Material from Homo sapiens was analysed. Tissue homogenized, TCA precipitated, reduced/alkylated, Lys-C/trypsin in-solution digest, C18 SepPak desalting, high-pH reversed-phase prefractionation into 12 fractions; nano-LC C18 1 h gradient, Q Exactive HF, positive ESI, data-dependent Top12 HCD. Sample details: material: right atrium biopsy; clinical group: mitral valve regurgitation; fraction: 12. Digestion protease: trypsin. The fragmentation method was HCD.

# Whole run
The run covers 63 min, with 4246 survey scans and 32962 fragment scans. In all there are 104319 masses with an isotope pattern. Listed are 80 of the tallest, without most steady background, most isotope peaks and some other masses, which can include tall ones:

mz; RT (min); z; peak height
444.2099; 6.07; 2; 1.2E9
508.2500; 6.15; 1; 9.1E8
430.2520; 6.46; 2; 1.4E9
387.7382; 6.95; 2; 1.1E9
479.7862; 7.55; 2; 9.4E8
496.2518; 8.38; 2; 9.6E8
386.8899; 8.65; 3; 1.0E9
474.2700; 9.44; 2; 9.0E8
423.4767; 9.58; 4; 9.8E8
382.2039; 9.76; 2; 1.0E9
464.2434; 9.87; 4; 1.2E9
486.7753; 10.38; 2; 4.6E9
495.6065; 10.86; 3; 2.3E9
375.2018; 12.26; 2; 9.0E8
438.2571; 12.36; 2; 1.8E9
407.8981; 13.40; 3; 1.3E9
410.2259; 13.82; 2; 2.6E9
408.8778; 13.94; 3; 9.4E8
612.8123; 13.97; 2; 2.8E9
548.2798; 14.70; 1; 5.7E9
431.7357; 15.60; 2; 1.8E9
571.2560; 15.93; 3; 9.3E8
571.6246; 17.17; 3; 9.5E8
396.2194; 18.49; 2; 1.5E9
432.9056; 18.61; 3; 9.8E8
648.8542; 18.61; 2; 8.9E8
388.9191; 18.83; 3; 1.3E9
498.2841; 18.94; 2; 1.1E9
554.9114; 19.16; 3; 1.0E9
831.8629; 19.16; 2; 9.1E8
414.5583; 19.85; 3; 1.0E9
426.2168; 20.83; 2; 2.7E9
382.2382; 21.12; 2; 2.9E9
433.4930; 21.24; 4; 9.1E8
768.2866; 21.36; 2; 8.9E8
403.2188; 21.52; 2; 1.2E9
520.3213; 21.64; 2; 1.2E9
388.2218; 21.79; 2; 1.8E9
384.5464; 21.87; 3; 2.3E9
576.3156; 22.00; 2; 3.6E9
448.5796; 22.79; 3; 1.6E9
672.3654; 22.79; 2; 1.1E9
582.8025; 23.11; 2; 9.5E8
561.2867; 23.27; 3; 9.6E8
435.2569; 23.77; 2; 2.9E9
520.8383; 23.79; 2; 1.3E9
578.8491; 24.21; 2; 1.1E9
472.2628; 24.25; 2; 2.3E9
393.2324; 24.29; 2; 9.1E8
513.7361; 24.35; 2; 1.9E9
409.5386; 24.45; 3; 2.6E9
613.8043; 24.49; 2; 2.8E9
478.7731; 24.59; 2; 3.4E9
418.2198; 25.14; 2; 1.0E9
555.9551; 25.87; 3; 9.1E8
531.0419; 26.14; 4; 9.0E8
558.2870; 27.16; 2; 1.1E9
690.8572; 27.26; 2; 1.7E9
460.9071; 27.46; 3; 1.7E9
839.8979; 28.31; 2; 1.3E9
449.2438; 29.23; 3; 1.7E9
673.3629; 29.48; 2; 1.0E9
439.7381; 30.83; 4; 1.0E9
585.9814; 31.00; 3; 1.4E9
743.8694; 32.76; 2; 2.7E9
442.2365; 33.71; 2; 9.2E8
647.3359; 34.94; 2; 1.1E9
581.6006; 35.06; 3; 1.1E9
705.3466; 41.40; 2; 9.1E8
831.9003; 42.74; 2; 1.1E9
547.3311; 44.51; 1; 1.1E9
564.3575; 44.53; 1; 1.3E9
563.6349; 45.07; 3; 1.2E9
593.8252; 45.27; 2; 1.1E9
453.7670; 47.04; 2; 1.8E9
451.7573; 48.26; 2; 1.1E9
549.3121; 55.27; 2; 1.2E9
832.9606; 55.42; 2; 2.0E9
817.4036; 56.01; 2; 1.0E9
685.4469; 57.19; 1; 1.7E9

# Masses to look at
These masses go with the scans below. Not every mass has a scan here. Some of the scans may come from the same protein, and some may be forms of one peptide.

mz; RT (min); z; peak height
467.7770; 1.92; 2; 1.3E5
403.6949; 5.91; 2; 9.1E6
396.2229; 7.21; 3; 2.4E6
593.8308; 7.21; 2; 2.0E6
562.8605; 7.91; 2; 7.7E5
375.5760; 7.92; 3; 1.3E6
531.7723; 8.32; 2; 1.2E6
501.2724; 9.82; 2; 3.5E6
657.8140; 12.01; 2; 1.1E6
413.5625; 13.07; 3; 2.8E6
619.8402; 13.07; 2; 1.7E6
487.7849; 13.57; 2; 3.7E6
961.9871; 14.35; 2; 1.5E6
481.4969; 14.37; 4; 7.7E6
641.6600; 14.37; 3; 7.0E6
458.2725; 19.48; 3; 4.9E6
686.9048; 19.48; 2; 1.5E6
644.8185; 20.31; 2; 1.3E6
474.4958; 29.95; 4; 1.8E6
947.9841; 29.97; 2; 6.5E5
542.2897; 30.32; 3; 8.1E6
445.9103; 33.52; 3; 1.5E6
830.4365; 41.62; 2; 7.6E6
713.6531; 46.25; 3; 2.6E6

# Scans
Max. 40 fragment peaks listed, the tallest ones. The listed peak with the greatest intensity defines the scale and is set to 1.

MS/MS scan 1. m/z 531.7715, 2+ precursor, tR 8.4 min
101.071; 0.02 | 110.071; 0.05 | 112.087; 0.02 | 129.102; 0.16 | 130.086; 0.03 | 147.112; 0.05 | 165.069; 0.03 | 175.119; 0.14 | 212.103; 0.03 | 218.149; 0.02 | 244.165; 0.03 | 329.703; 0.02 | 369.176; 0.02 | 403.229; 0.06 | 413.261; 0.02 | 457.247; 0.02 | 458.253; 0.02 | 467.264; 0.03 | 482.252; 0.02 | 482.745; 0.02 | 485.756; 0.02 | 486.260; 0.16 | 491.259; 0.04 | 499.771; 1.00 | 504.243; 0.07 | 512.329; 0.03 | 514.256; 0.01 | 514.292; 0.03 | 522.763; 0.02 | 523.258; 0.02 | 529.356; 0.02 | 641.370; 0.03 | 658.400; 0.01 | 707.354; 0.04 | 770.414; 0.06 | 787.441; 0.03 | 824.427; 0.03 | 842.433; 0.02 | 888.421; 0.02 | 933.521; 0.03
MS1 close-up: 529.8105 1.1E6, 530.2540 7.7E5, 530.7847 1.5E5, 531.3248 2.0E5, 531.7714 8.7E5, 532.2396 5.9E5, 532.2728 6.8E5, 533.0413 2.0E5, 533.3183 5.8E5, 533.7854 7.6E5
Interpreted peaks:
175.119  y1 +R
529.356  y4 +VVR
658.400  y5 +E
329.703  y5++
787.441  y6 +E
458.253  y7++ +Q
888.421  b7
413.261  y3-NH3
512.329  y4-NH3
641.370  y5-NH3
770.414  y6-NH3
212.103  b2-CH4SO
824.427  b7-CH4SO
499.771  precursor-CH4SO++
522.763  precursor-H2O++
523.258  precursor-NH3++
101.071  Q immonium
112.087  R-NH3 immonium
Best hit: M(+15.99)QEEVVRR, secure, 99%
From: Plectin (PLEC, Q15149)

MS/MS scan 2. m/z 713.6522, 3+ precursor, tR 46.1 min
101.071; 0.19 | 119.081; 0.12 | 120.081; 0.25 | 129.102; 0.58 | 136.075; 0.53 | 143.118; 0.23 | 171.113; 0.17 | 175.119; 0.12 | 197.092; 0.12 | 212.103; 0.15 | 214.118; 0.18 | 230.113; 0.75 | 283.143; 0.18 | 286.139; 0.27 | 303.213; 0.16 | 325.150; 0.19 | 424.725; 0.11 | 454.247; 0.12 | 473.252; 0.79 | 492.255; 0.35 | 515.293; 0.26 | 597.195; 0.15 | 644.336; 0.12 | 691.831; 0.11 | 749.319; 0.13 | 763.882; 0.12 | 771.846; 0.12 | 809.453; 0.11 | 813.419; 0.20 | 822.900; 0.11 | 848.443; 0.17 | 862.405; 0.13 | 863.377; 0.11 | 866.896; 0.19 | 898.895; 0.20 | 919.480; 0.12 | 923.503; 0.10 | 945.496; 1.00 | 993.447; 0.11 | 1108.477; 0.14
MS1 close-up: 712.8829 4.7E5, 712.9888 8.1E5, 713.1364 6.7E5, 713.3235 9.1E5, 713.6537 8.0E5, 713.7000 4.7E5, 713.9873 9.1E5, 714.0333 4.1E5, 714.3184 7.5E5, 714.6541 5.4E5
Interpreted peaks:
303.213  y2 +RK
515.293  y4 +PD
644.336  y5 +E
862.405  y7 +AM(+15.99)
993.447  y8 +M
1108.477  y9 +D
749.319  y12++ +M(+15.99)EL
863.377  y14++ +DL
898.895  y15++ +A
129.102  y1-H2O
866.896  y15-CH4SO++
197.092  b2-H2O
325.150  b3-H2O
101.071  Q immonium
Best hit: (+42.01)-ATQADLM(+15.99)ELDMAM(+15.99)EPDRK, probable, 95%
From: Catenin beta-1 (CTNNB1, P35222)

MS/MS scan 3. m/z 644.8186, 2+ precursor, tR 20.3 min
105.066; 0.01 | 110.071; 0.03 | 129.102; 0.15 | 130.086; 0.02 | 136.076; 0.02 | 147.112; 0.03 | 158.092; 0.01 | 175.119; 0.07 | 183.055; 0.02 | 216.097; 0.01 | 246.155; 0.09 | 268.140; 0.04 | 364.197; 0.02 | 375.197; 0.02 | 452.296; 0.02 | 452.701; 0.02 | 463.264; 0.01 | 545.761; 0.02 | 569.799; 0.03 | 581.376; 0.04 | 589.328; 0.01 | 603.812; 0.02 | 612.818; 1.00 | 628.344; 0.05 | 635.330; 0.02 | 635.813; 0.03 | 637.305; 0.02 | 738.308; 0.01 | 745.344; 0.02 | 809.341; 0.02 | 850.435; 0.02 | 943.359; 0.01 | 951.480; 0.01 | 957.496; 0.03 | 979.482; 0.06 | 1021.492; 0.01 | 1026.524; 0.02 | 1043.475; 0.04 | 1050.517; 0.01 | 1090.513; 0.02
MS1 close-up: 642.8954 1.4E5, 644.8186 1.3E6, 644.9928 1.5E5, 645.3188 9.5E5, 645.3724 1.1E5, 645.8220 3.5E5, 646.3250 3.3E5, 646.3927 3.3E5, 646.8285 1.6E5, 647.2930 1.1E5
Interpreted peaks:
175.119  y1 +R
246.155  y2 +A
375.197  y3 +E
738.308  y6 +SM(+15.99)E
809.341  y7 +A
1021.492  y9 +LV
268.140  b2 +(-17.03)-QR
1043.475  b9
158.092  y1-NH3
745.344  y7-CH4SO
957.496  y9-CH4SO
364.197  b3-NH3
463.264  b4-NH3
850.435  b8-CH4SO
979.482  b9-CH4SO
1050.517  b10-CH4SO
612.818  precursor-CH4SO++
635.813  precursor-H2O++
Best hit: (-17.03)-QRLVASM(+15.99)EEAR, secure, 99%
From: Plectin (PLEC, Q15149)

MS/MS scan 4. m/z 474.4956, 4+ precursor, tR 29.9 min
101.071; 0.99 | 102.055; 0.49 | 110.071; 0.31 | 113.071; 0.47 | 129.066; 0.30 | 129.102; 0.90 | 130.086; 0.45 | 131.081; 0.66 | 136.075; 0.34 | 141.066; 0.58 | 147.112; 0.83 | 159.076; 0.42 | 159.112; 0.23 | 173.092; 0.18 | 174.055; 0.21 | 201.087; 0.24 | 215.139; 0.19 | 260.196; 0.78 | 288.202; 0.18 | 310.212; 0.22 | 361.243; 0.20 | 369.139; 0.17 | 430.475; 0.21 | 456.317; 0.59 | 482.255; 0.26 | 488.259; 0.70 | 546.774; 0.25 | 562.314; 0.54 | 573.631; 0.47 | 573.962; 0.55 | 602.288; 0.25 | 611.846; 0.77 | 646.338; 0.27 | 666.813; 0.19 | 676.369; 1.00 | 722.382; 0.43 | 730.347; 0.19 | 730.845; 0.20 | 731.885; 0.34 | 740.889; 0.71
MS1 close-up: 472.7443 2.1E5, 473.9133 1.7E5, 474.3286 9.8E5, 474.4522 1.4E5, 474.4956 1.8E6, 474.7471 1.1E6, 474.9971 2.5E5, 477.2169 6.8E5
Interpreted peaks:
147.112  y1 +K
260.196  y2 +L
646.338  y5 +EEQ
562.314  y9++
611.846  y10++ +V
676.369  y11++ +E
740.889  y12++ +E
159.076  b2 +GT
129.102  y1-H2O
130.086  y1-NH3
731.885  y12-H2O++
141.066  b2-H2O
131.081  a2
129.066  internal GA
173.092  internal AE-CO
201.087  internal AE
101.071  Q immonium
102.055  E immonium
110.071  H immonium
Best hit: GTQGAEEVLRAHEEQLK, secure, 99%
From: Plectin (PLEC, Q15149)

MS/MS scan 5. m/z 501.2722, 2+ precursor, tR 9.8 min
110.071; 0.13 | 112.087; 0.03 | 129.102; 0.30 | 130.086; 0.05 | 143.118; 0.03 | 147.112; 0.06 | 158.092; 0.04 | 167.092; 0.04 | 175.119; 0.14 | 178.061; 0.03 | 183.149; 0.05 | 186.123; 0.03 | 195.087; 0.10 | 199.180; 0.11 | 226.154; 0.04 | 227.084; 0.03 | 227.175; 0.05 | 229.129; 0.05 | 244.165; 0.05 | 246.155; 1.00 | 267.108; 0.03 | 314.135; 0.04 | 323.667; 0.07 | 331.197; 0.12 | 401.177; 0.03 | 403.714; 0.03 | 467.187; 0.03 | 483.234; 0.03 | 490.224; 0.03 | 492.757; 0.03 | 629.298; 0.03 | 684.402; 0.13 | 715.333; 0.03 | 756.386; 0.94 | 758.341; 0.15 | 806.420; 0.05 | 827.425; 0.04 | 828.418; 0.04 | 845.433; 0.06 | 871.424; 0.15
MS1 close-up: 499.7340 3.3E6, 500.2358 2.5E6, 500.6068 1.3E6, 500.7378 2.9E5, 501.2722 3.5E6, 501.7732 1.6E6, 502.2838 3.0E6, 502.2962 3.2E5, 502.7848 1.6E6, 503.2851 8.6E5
Interpreted peaks:
175.119  y1 +R
246.155  y2 +A
490.224  y4 +ED
323.667  y5++ +R
227.175  b2 +IL
756.386  b6
827.425  b7 +A
158.092  y1-NH3
229.129  y2-NH3
629.298  y5-NH3
758.341  y6-NH3
871.424  y7-NH3
199.180  a2
492.757  precursor-NH3++
401.177  internal RED
112.087  R-NH3 immonium
Best hit: ILEREDAR, secure, 99%
From: Golgin subfamily A member 4 (GOLGA4, Q13439)

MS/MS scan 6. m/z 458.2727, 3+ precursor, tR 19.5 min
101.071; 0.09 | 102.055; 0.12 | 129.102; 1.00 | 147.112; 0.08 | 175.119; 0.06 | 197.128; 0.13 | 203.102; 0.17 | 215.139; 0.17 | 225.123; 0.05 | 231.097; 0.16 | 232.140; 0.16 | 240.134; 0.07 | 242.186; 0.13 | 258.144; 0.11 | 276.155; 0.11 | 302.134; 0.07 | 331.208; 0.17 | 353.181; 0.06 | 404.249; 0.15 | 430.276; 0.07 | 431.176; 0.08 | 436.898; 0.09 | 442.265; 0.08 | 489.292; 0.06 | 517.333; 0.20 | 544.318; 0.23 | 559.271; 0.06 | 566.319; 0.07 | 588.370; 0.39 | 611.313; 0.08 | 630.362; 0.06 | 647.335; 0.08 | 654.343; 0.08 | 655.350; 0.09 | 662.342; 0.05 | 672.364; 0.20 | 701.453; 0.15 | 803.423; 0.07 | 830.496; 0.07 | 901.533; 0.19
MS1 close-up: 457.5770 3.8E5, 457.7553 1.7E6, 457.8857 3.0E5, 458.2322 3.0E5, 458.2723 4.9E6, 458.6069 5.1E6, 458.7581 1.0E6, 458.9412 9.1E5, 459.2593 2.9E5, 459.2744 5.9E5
Interpreted peaks:
147.112  y1 +K
276.155  y2 +E
404.249  y3 +K
517.333  y4 +L
588.370  y5 +A
701.453  y6 +I
830.496  y7 +E
901.533  y8 +A
566.319  y10++ +TE
630.362  y11++ +K
242.186  b2 +LK
129.102  y1-H2O
258.144  y2-H2O
442.265  y8-H2O++
654.343  b6-H2O
302.134  internal TEA
431.176  internal TEAE
102.055  E immonium
Best hit: LKTEAEIALKEK, secure, 99%
From: Plectin (PLEC, Q15149)

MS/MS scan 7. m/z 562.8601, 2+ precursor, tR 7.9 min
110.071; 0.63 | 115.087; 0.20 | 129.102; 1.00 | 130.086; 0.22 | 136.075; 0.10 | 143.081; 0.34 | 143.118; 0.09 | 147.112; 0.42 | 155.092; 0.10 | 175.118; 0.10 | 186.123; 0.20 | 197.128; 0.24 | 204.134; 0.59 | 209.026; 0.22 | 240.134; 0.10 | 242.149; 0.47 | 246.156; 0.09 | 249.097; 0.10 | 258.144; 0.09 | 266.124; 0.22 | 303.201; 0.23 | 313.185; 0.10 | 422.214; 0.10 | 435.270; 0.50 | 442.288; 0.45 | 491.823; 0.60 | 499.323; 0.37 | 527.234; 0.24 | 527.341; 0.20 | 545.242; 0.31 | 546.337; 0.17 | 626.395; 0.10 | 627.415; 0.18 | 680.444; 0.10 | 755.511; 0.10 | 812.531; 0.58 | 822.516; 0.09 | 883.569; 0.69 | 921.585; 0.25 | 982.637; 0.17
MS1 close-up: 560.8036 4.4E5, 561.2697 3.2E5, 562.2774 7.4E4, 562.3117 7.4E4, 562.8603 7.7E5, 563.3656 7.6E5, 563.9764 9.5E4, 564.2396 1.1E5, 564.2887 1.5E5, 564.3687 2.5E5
Interpreted peaks:
147.112  y1 +K
204.134  y2 +G
303.201  y3 +V
499.323  y5 +PV
627.415  y6 +K
755.511  y7 +K
812.531  y8 +G
883.569  y9 +A
442.288  y9++
982.637  y10 +V
491.823  y10++
527.341  y11++ +A
143.081  b2 +AA
242.149  b3 +V
313.185  b4 +A
626.395  b7 +GKK
822.516  b9 +PV
921.585  b10 +V
129.102  y1-H2O
130.086  y1-NH3
186.123  y2-H2O
115.087  a2
197.128  internal PV
Best hit: AAVAGKKPVVGK, secure, 99%
From: Large ribosomal subunit protein uL4 (RPL4, P36578)

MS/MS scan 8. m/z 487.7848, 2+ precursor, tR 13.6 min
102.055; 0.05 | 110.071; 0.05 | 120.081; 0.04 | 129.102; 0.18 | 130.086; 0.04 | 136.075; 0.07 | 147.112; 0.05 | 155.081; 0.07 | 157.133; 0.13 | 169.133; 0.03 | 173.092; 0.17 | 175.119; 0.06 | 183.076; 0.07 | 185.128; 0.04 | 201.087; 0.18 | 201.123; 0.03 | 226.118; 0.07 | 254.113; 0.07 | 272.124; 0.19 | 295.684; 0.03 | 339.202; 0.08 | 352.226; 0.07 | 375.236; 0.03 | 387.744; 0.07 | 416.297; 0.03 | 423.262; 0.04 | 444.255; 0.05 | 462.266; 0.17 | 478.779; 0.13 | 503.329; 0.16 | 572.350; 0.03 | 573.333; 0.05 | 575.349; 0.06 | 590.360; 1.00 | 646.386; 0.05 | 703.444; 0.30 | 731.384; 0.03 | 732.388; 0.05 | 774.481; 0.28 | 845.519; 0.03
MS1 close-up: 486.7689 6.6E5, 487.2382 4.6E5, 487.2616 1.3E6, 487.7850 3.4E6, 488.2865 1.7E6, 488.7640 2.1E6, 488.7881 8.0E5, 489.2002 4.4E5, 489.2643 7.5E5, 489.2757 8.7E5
Interpreted peaks:
147.112  y1 +K
416.297  y3 +LR
503.329  y4 +S
590.360  y5 +S
295.684  y5++
703.444  y6 +I
352.226  y6++
774.481  y7 +A
387.744  y7++
845.519  y8 +A
423.262  y8++
201.087  b2 +EA
272.124  b3 +A
129.102  y1-H2O
130.086  y1-NH3
572.350  y5-H2O
573.333  y5-NH3
183.076  b2-H2O
254.113  b3-H2O
102.055  a1
173.092  a2
478.779  precursor-H2O++
157.133  internal AI-CO
185.128  internal AI
201.123  internal IS
444.255  internal SSLR
Best hit: EAAISSLRK, secure, 99%
From: Golgin subfamily A member 4 (GOLGA4, Q13439)

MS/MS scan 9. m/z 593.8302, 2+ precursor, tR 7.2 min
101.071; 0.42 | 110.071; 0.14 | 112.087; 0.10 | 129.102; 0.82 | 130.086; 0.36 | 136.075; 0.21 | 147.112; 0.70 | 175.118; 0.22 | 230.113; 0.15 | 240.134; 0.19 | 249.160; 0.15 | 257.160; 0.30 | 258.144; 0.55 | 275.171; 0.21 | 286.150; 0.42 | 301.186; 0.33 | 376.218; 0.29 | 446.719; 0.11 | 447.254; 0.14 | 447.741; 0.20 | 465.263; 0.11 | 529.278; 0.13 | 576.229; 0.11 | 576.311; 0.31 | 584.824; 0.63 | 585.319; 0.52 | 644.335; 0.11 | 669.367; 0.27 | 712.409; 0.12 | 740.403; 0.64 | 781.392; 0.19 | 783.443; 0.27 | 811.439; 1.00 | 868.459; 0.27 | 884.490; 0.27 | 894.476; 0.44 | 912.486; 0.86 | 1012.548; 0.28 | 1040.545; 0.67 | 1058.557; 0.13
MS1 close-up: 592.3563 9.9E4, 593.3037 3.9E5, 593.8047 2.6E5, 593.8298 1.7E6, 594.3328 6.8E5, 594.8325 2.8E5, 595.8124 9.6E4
Interpreted peaks:
147.112  y1 +K
275.171  y2 +Q
376.218  y3 +T
447.254  y4 +A
669.367  b6
740.403  b7 +A
811.439  b8 +A
912.486  b9 +T
1040.545  b10 +Q
129.102  y1-H2O
130.086  y1-NH3
257.160  y2-H2O
258.144  y2-NH3
894.476  b9-H2O
447.741  b9-H2O++
712.409  a7
783.443  a8
884.490  a9
1012.548  a10
584.824  precursor-H2O++
585.319  precursor-NH3++
230.113  internal TQ
286.150  internal RE
101.071  Q immonium
112.087  R-NH3 immonium
Best hit: LQREAAAATQK, secure, 99%
From: Plectin (PLEC, Q15149)

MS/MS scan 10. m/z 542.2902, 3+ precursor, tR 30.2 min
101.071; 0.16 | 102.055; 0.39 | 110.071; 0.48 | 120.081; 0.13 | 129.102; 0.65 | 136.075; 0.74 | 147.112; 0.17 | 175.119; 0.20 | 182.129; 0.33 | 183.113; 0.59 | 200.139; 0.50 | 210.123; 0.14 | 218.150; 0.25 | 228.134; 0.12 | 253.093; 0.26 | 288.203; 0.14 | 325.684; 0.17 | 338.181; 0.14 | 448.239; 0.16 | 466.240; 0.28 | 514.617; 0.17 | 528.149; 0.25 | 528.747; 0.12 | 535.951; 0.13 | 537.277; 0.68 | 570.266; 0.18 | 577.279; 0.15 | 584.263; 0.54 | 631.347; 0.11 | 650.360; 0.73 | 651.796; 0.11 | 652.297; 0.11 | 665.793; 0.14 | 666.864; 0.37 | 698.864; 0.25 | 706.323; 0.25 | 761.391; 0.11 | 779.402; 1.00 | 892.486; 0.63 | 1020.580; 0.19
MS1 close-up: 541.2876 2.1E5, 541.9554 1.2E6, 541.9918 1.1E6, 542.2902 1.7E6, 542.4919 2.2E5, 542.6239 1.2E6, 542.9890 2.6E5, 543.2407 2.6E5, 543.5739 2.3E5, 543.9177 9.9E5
Interpreted peaks: -
Best hit: unassigned

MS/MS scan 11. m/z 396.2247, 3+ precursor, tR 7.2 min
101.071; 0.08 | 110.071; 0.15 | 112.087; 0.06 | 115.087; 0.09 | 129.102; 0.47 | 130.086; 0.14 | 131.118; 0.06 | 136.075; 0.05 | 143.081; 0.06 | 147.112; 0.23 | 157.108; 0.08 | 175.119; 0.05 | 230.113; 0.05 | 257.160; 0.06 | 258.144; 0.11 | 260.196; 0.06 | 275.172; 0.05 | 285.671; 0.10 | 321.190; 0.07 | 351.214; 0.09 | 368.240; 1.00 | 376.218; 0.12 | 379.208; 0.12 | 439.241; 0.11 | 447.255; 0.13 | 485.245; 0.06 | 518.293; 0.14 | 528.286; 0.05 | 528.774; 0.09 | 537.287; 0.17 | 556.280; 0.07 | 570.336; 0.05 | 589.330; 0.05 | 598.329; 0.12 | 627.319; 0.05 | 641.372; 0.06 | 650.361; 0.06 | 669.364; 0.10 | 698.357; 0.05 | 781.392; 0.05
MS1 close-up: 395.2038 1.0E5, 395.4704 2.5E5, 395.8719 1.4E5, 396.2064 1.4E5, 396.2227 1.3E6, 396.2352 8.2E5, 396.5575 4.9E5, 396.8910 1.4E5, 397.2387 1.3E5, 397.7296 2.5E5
The same neutral mass as scan 9, at another charge and at about the same time. Shared peaks include that scan's b6, y1, y2, y3 and y4.
Interpreted peaks:
147.112  y1 +K
275.172  y2 +Q
376.218  y3 +T
447.255  y4 +A
518.293  y5 +A
589.330  y6 +A
537.287  y10++
598.329  b5
669.364  b6 +A
129.102  y1-H2O
130.086  y1-NH3
257.160  y2-H2O
258.144  y2-NH3
528.286  y10-H2O++
528.774  y10-NH3++
570.336  a5
641.372  a6
485.245  internal QREA
101.071  Q immonium
112.087  R-NH3 immonium
Best hit: LQREAAAATQK, probable, 90%
From: Plectin (PLEC, Q15149)

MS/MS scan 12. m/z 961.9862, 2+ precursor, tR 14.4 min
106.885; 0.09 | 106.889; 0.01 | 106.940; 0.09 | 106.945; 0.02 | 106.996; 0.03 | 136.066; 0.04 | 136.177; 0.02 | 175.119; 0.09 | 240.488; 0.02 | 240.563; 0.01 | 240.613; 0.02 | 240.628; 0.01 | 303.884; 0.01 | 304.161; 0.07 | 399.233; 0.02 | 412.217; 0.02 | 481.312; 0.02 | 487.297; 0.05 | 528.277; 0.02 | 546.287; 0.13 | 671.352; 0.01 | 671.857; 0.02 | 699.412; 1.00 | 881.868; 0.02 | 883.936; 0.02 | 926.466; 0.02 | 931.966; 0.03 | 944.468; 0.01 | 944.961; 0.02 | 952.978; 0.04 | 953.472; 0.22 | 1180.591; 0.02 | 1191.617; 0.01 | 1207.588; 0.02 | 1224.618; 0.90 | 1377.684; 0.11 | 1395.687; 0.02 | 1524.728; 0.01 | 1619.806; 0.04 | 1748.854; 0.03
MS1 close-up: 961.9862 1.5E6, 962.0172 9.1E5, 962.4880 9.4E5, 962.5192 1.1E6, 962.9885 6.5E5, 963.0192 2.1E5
Interpreted peaks:
175.119  y1 +R
304.161  y2 +E
546.287  y4 +IE
1395.687  y12
1524.728  y13 +E
883.936  y15++ +LE
399.233  b3 +RLE
528.277  b4 +E
926.466  b8
1191.617  b10 +HK
1377.684  b12 +AD
1619.806  b14 +IE
1748.854  b15 +E
952.978  precursor-H2O++
953.472  precursor-NH3++
Best hit: RLEEQAAQHKADIEER, secure, 99%
From: Plectin (PLEC, Q15149)

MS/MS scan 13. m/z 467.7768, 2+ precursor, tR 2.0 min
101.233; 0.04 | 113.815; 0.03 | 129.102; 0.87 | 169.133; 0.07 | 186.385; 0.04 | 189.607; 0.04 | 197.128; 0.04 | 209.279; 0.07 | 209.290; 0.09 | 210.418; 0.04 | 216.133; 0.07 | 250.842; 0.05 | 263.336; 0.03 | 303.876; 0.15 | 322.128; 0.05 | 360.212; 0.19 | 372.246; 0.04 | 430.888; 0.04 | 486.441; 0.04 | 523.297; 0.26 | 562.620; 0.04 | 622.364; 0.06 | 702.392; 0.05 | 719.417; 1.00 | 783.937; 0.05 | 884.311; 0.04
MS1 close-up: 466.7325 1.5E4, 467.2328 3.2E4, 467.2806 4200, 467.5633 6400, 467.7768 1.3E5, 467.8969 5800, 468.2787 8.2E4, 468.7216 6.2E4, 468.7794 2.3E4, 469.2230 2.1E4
Interpreted peaks:
523.297  y4
622.364  y5 +V
719.417  y6 +P
360.212  y6++
216.133  b2 +SK
702.392  y6-NH3
169.133  internal PV-CO
197.128  internal PV
Best hit: SKPVYGKR, probable, 90%
From: Kynurenine--oxoglutarate transaminase 3 (KYAT3, Q6YP21)

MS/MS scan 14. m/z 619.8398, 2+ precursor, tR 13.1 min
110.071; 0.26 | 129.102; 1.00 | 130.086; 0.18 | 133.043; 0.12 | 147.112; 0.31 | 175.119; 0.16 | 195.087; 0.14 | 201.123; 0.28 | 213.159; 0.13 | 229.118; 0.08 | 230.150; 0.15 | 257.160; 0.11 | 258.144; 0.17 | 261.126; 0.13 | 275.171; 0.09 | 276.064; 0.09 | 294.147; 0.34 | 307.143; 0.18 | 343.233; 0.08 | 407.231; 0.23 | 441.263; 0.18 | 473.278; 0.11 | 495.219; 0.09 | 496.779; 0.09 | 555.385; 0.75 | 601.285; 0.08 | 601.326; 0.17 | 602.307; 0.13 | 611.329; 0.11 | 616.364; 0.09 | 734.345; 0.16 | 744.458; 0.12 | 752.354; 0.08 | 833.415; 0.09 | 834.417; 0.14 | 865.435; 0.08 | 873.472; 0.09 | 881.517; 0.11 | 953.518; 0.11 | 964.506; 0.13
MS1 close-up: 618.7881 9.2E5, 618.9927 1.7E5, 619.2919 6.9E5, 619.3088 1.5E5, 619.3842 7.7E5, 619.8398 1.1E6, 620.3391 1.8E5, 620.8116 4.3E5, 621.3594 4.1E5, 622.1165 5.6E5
Interpreted peaks:
147.112  y1 +K
275.171  y2 +Q
616.364  y5 +ELV
744.458  y6 +K
881.517  y7 +H
441.263  y7++
229.118  b2 +DI
495.219  b4 +EH
752.354  b6 +KE
865.435  b7 +L
964.506  b8 +V
129.102  y1-H2O
130.086  y1-NH3
257.160  y2-H2O
258.144  y2-NH3
496.779  y8-H2O++
734.345  b6-H2O
201.123  a2
611.329  precursor-NH3++
110.071  H immonium
Best hit: DIEHKELVQK, secure, 99%
From: Golgin subfamily A member 4 (GOLGA4, Q13439)

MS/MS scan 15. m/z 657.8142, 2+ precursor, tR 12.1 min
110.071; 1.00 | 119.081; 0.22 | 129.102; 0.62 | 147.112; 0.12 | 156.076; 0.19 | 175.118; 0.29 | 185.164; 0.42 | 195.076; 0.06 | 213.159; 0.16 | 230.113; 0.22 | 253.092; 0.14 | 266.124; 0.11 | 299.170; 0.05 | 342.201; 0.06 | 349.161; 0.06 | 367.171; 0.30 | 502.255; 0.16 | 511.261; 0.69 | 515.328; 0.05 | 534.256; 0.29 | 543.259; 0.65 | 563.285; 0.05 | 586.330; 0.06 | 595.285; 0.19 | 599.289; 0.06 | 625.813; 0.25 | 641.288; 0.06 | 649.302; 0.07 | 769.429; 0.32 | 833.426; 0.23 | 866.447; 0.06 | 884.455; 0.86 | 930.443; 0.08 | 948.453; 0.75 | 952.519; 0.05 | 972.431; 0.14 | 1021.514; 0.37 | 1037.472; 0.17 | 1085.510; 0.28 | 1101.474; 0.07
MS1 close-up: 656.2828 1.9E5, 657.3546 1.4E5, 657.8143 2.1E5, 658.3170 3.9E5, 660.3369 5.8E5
Interpreted peaks:
175.118  y1 +R
515.328  y4 +NII
833.426  y7 +GM(+15.99)N
948.453  y8 +N(+0.98)
1085.510  y9 +H
543.259  y9++
230.113  b2 +TQ
367.171  b3 +H
769.429  y7-CH4SO
884.455  y8-CH4SO
1021.514  y9-CH4SO
511.261  y9-CH4SO++
349.161  b3-H2O
625.813  precursor-CH4SO++
649.302  precursor-NH3++
110.071  H immonium
Best hit: TQHN(+0.98)GM(+15.99)NNIIR, secure, 99%
From: E3 ubiquitin-protein ligase HUWE1 (HUWE1, Q7Z6Z7)

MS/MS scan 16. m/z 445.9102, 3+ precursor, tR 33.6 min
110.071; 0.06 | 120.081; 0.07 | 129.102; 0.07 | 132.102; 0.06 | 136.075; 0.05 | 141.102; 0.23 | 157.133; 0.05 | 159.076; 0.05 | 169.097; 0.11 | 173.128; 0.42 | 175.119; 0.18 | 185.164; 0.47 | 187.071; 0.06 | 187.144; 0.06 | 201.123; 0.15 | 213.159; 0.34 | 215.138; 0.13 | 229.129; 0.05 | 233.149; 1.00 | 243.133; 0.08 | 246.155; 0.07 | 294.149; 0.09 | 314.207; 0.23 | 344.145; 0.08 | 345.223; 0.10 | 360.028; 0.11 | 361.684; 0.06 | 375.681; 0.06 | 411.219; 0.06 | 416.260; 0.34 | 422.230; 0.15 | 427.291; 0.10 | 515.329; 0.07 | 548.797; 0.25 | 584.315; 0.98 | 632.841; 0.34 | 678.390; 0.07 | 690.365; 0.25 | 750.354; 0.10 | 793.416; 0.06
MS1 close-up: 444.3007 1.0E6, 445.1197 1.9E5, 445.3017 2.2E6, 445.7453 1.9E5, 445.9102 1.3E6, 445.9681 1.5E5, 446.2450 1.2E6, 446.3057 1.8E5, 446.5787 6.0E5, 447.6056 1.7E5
Interpreted peaks:
175.119  y1 +R
246.155  y2 +A
345.223  y3 +V
416.260  y4 +A
515.329  y5 +V
678.390  y6 +Y
793.416  y7 +D
548.797  y9++ +FR
584.315  y10++ +A
632.841  y11++ +P
422.230  y11+++
169.097  b2 +AP
229.129  y2-NH3
141.102  a2
750.354  internal PAFRDY
120.081  F immonium
136.075  Y immonium
Best hit: APAFRDYVAVAR, secure, 99%
From: DNA-dependent protein kinase catalytic subunit (PRKDC, P78527)

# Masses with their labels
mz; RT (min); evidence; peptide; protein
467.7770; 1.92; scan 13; SKPVYGKR; KYAT3
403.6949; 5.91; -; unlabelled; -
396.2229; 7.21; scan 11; LQREAAAATQK; PLEC
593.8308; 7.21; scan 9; LQREAAAATQK; PLEC
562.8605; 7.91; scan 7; AAVAGKKPVVGK; RPL4
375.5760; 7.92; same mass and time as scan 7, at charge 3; AAVAGKKPVVGK; RPL4
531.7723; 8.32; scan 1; M(+15.99)QEEVVRR; PLEC
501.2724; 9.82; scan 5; ILEREDAR; GOLGA4
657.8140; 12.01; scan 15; TQHN(+0.98)GM(+15.99)NNIIR; HUWE1
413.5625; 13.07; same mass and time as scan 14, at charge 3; DIEHKELVQK; GOLGA4
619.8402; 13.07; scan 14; DIEHKELVQK; GOLGA4
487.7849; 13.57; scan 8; EAAISSLRK; GOLGA4
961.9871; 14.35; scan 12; RLEEQAAQHKADIEER; PLEC
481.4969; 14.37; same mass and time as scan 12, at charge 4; RLEEQAAQHKADIEER; PLEC
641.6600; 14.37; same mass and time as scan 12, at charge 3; RLEEQAAQHKADIEER; PLEC
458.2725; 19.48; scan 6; LKTEAEIALKEK; PLEC
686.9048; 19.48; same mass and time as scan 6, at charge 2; LKTEAEIALKEK; PLEC
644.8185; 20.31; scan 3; (-17.03)-QRLVASM(+15.99)EEAR; PLEC
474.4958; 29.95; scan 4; GTQGAEEVLRAHEEQLK; PLEC
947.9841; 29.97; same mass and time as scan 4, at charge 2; GTQGAEEVLRAHEEQLK; PLEC
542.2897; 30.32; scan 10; unlabelled; -
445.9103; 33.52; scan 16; APAFRDYVAVAR; PRKDC
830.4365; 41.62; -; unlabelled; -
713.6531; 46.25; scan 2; (+42.01)-ATQADLM(+15.99)ELDMAM(+15.99)EPDRK; CTNNB1

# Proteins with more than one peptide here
- Scans 1, 3, 4, 6, 9, 11 and 12: 6 peptides of Plectin (PLEC, Q15149). These scans cover residues 1234-1250, 1534-1541, 1876-1886, 1985-1996, 2016-2031 and 2683-2693 of its 4684 residues.
- Scans 5, 8 and 14: 3 peptides of Golgin subfamily A member 4 (GOLGA4, Q13439). These scans cover residues 1393-1401, 1556-1565 and 2212-2219 of its 2230 residues.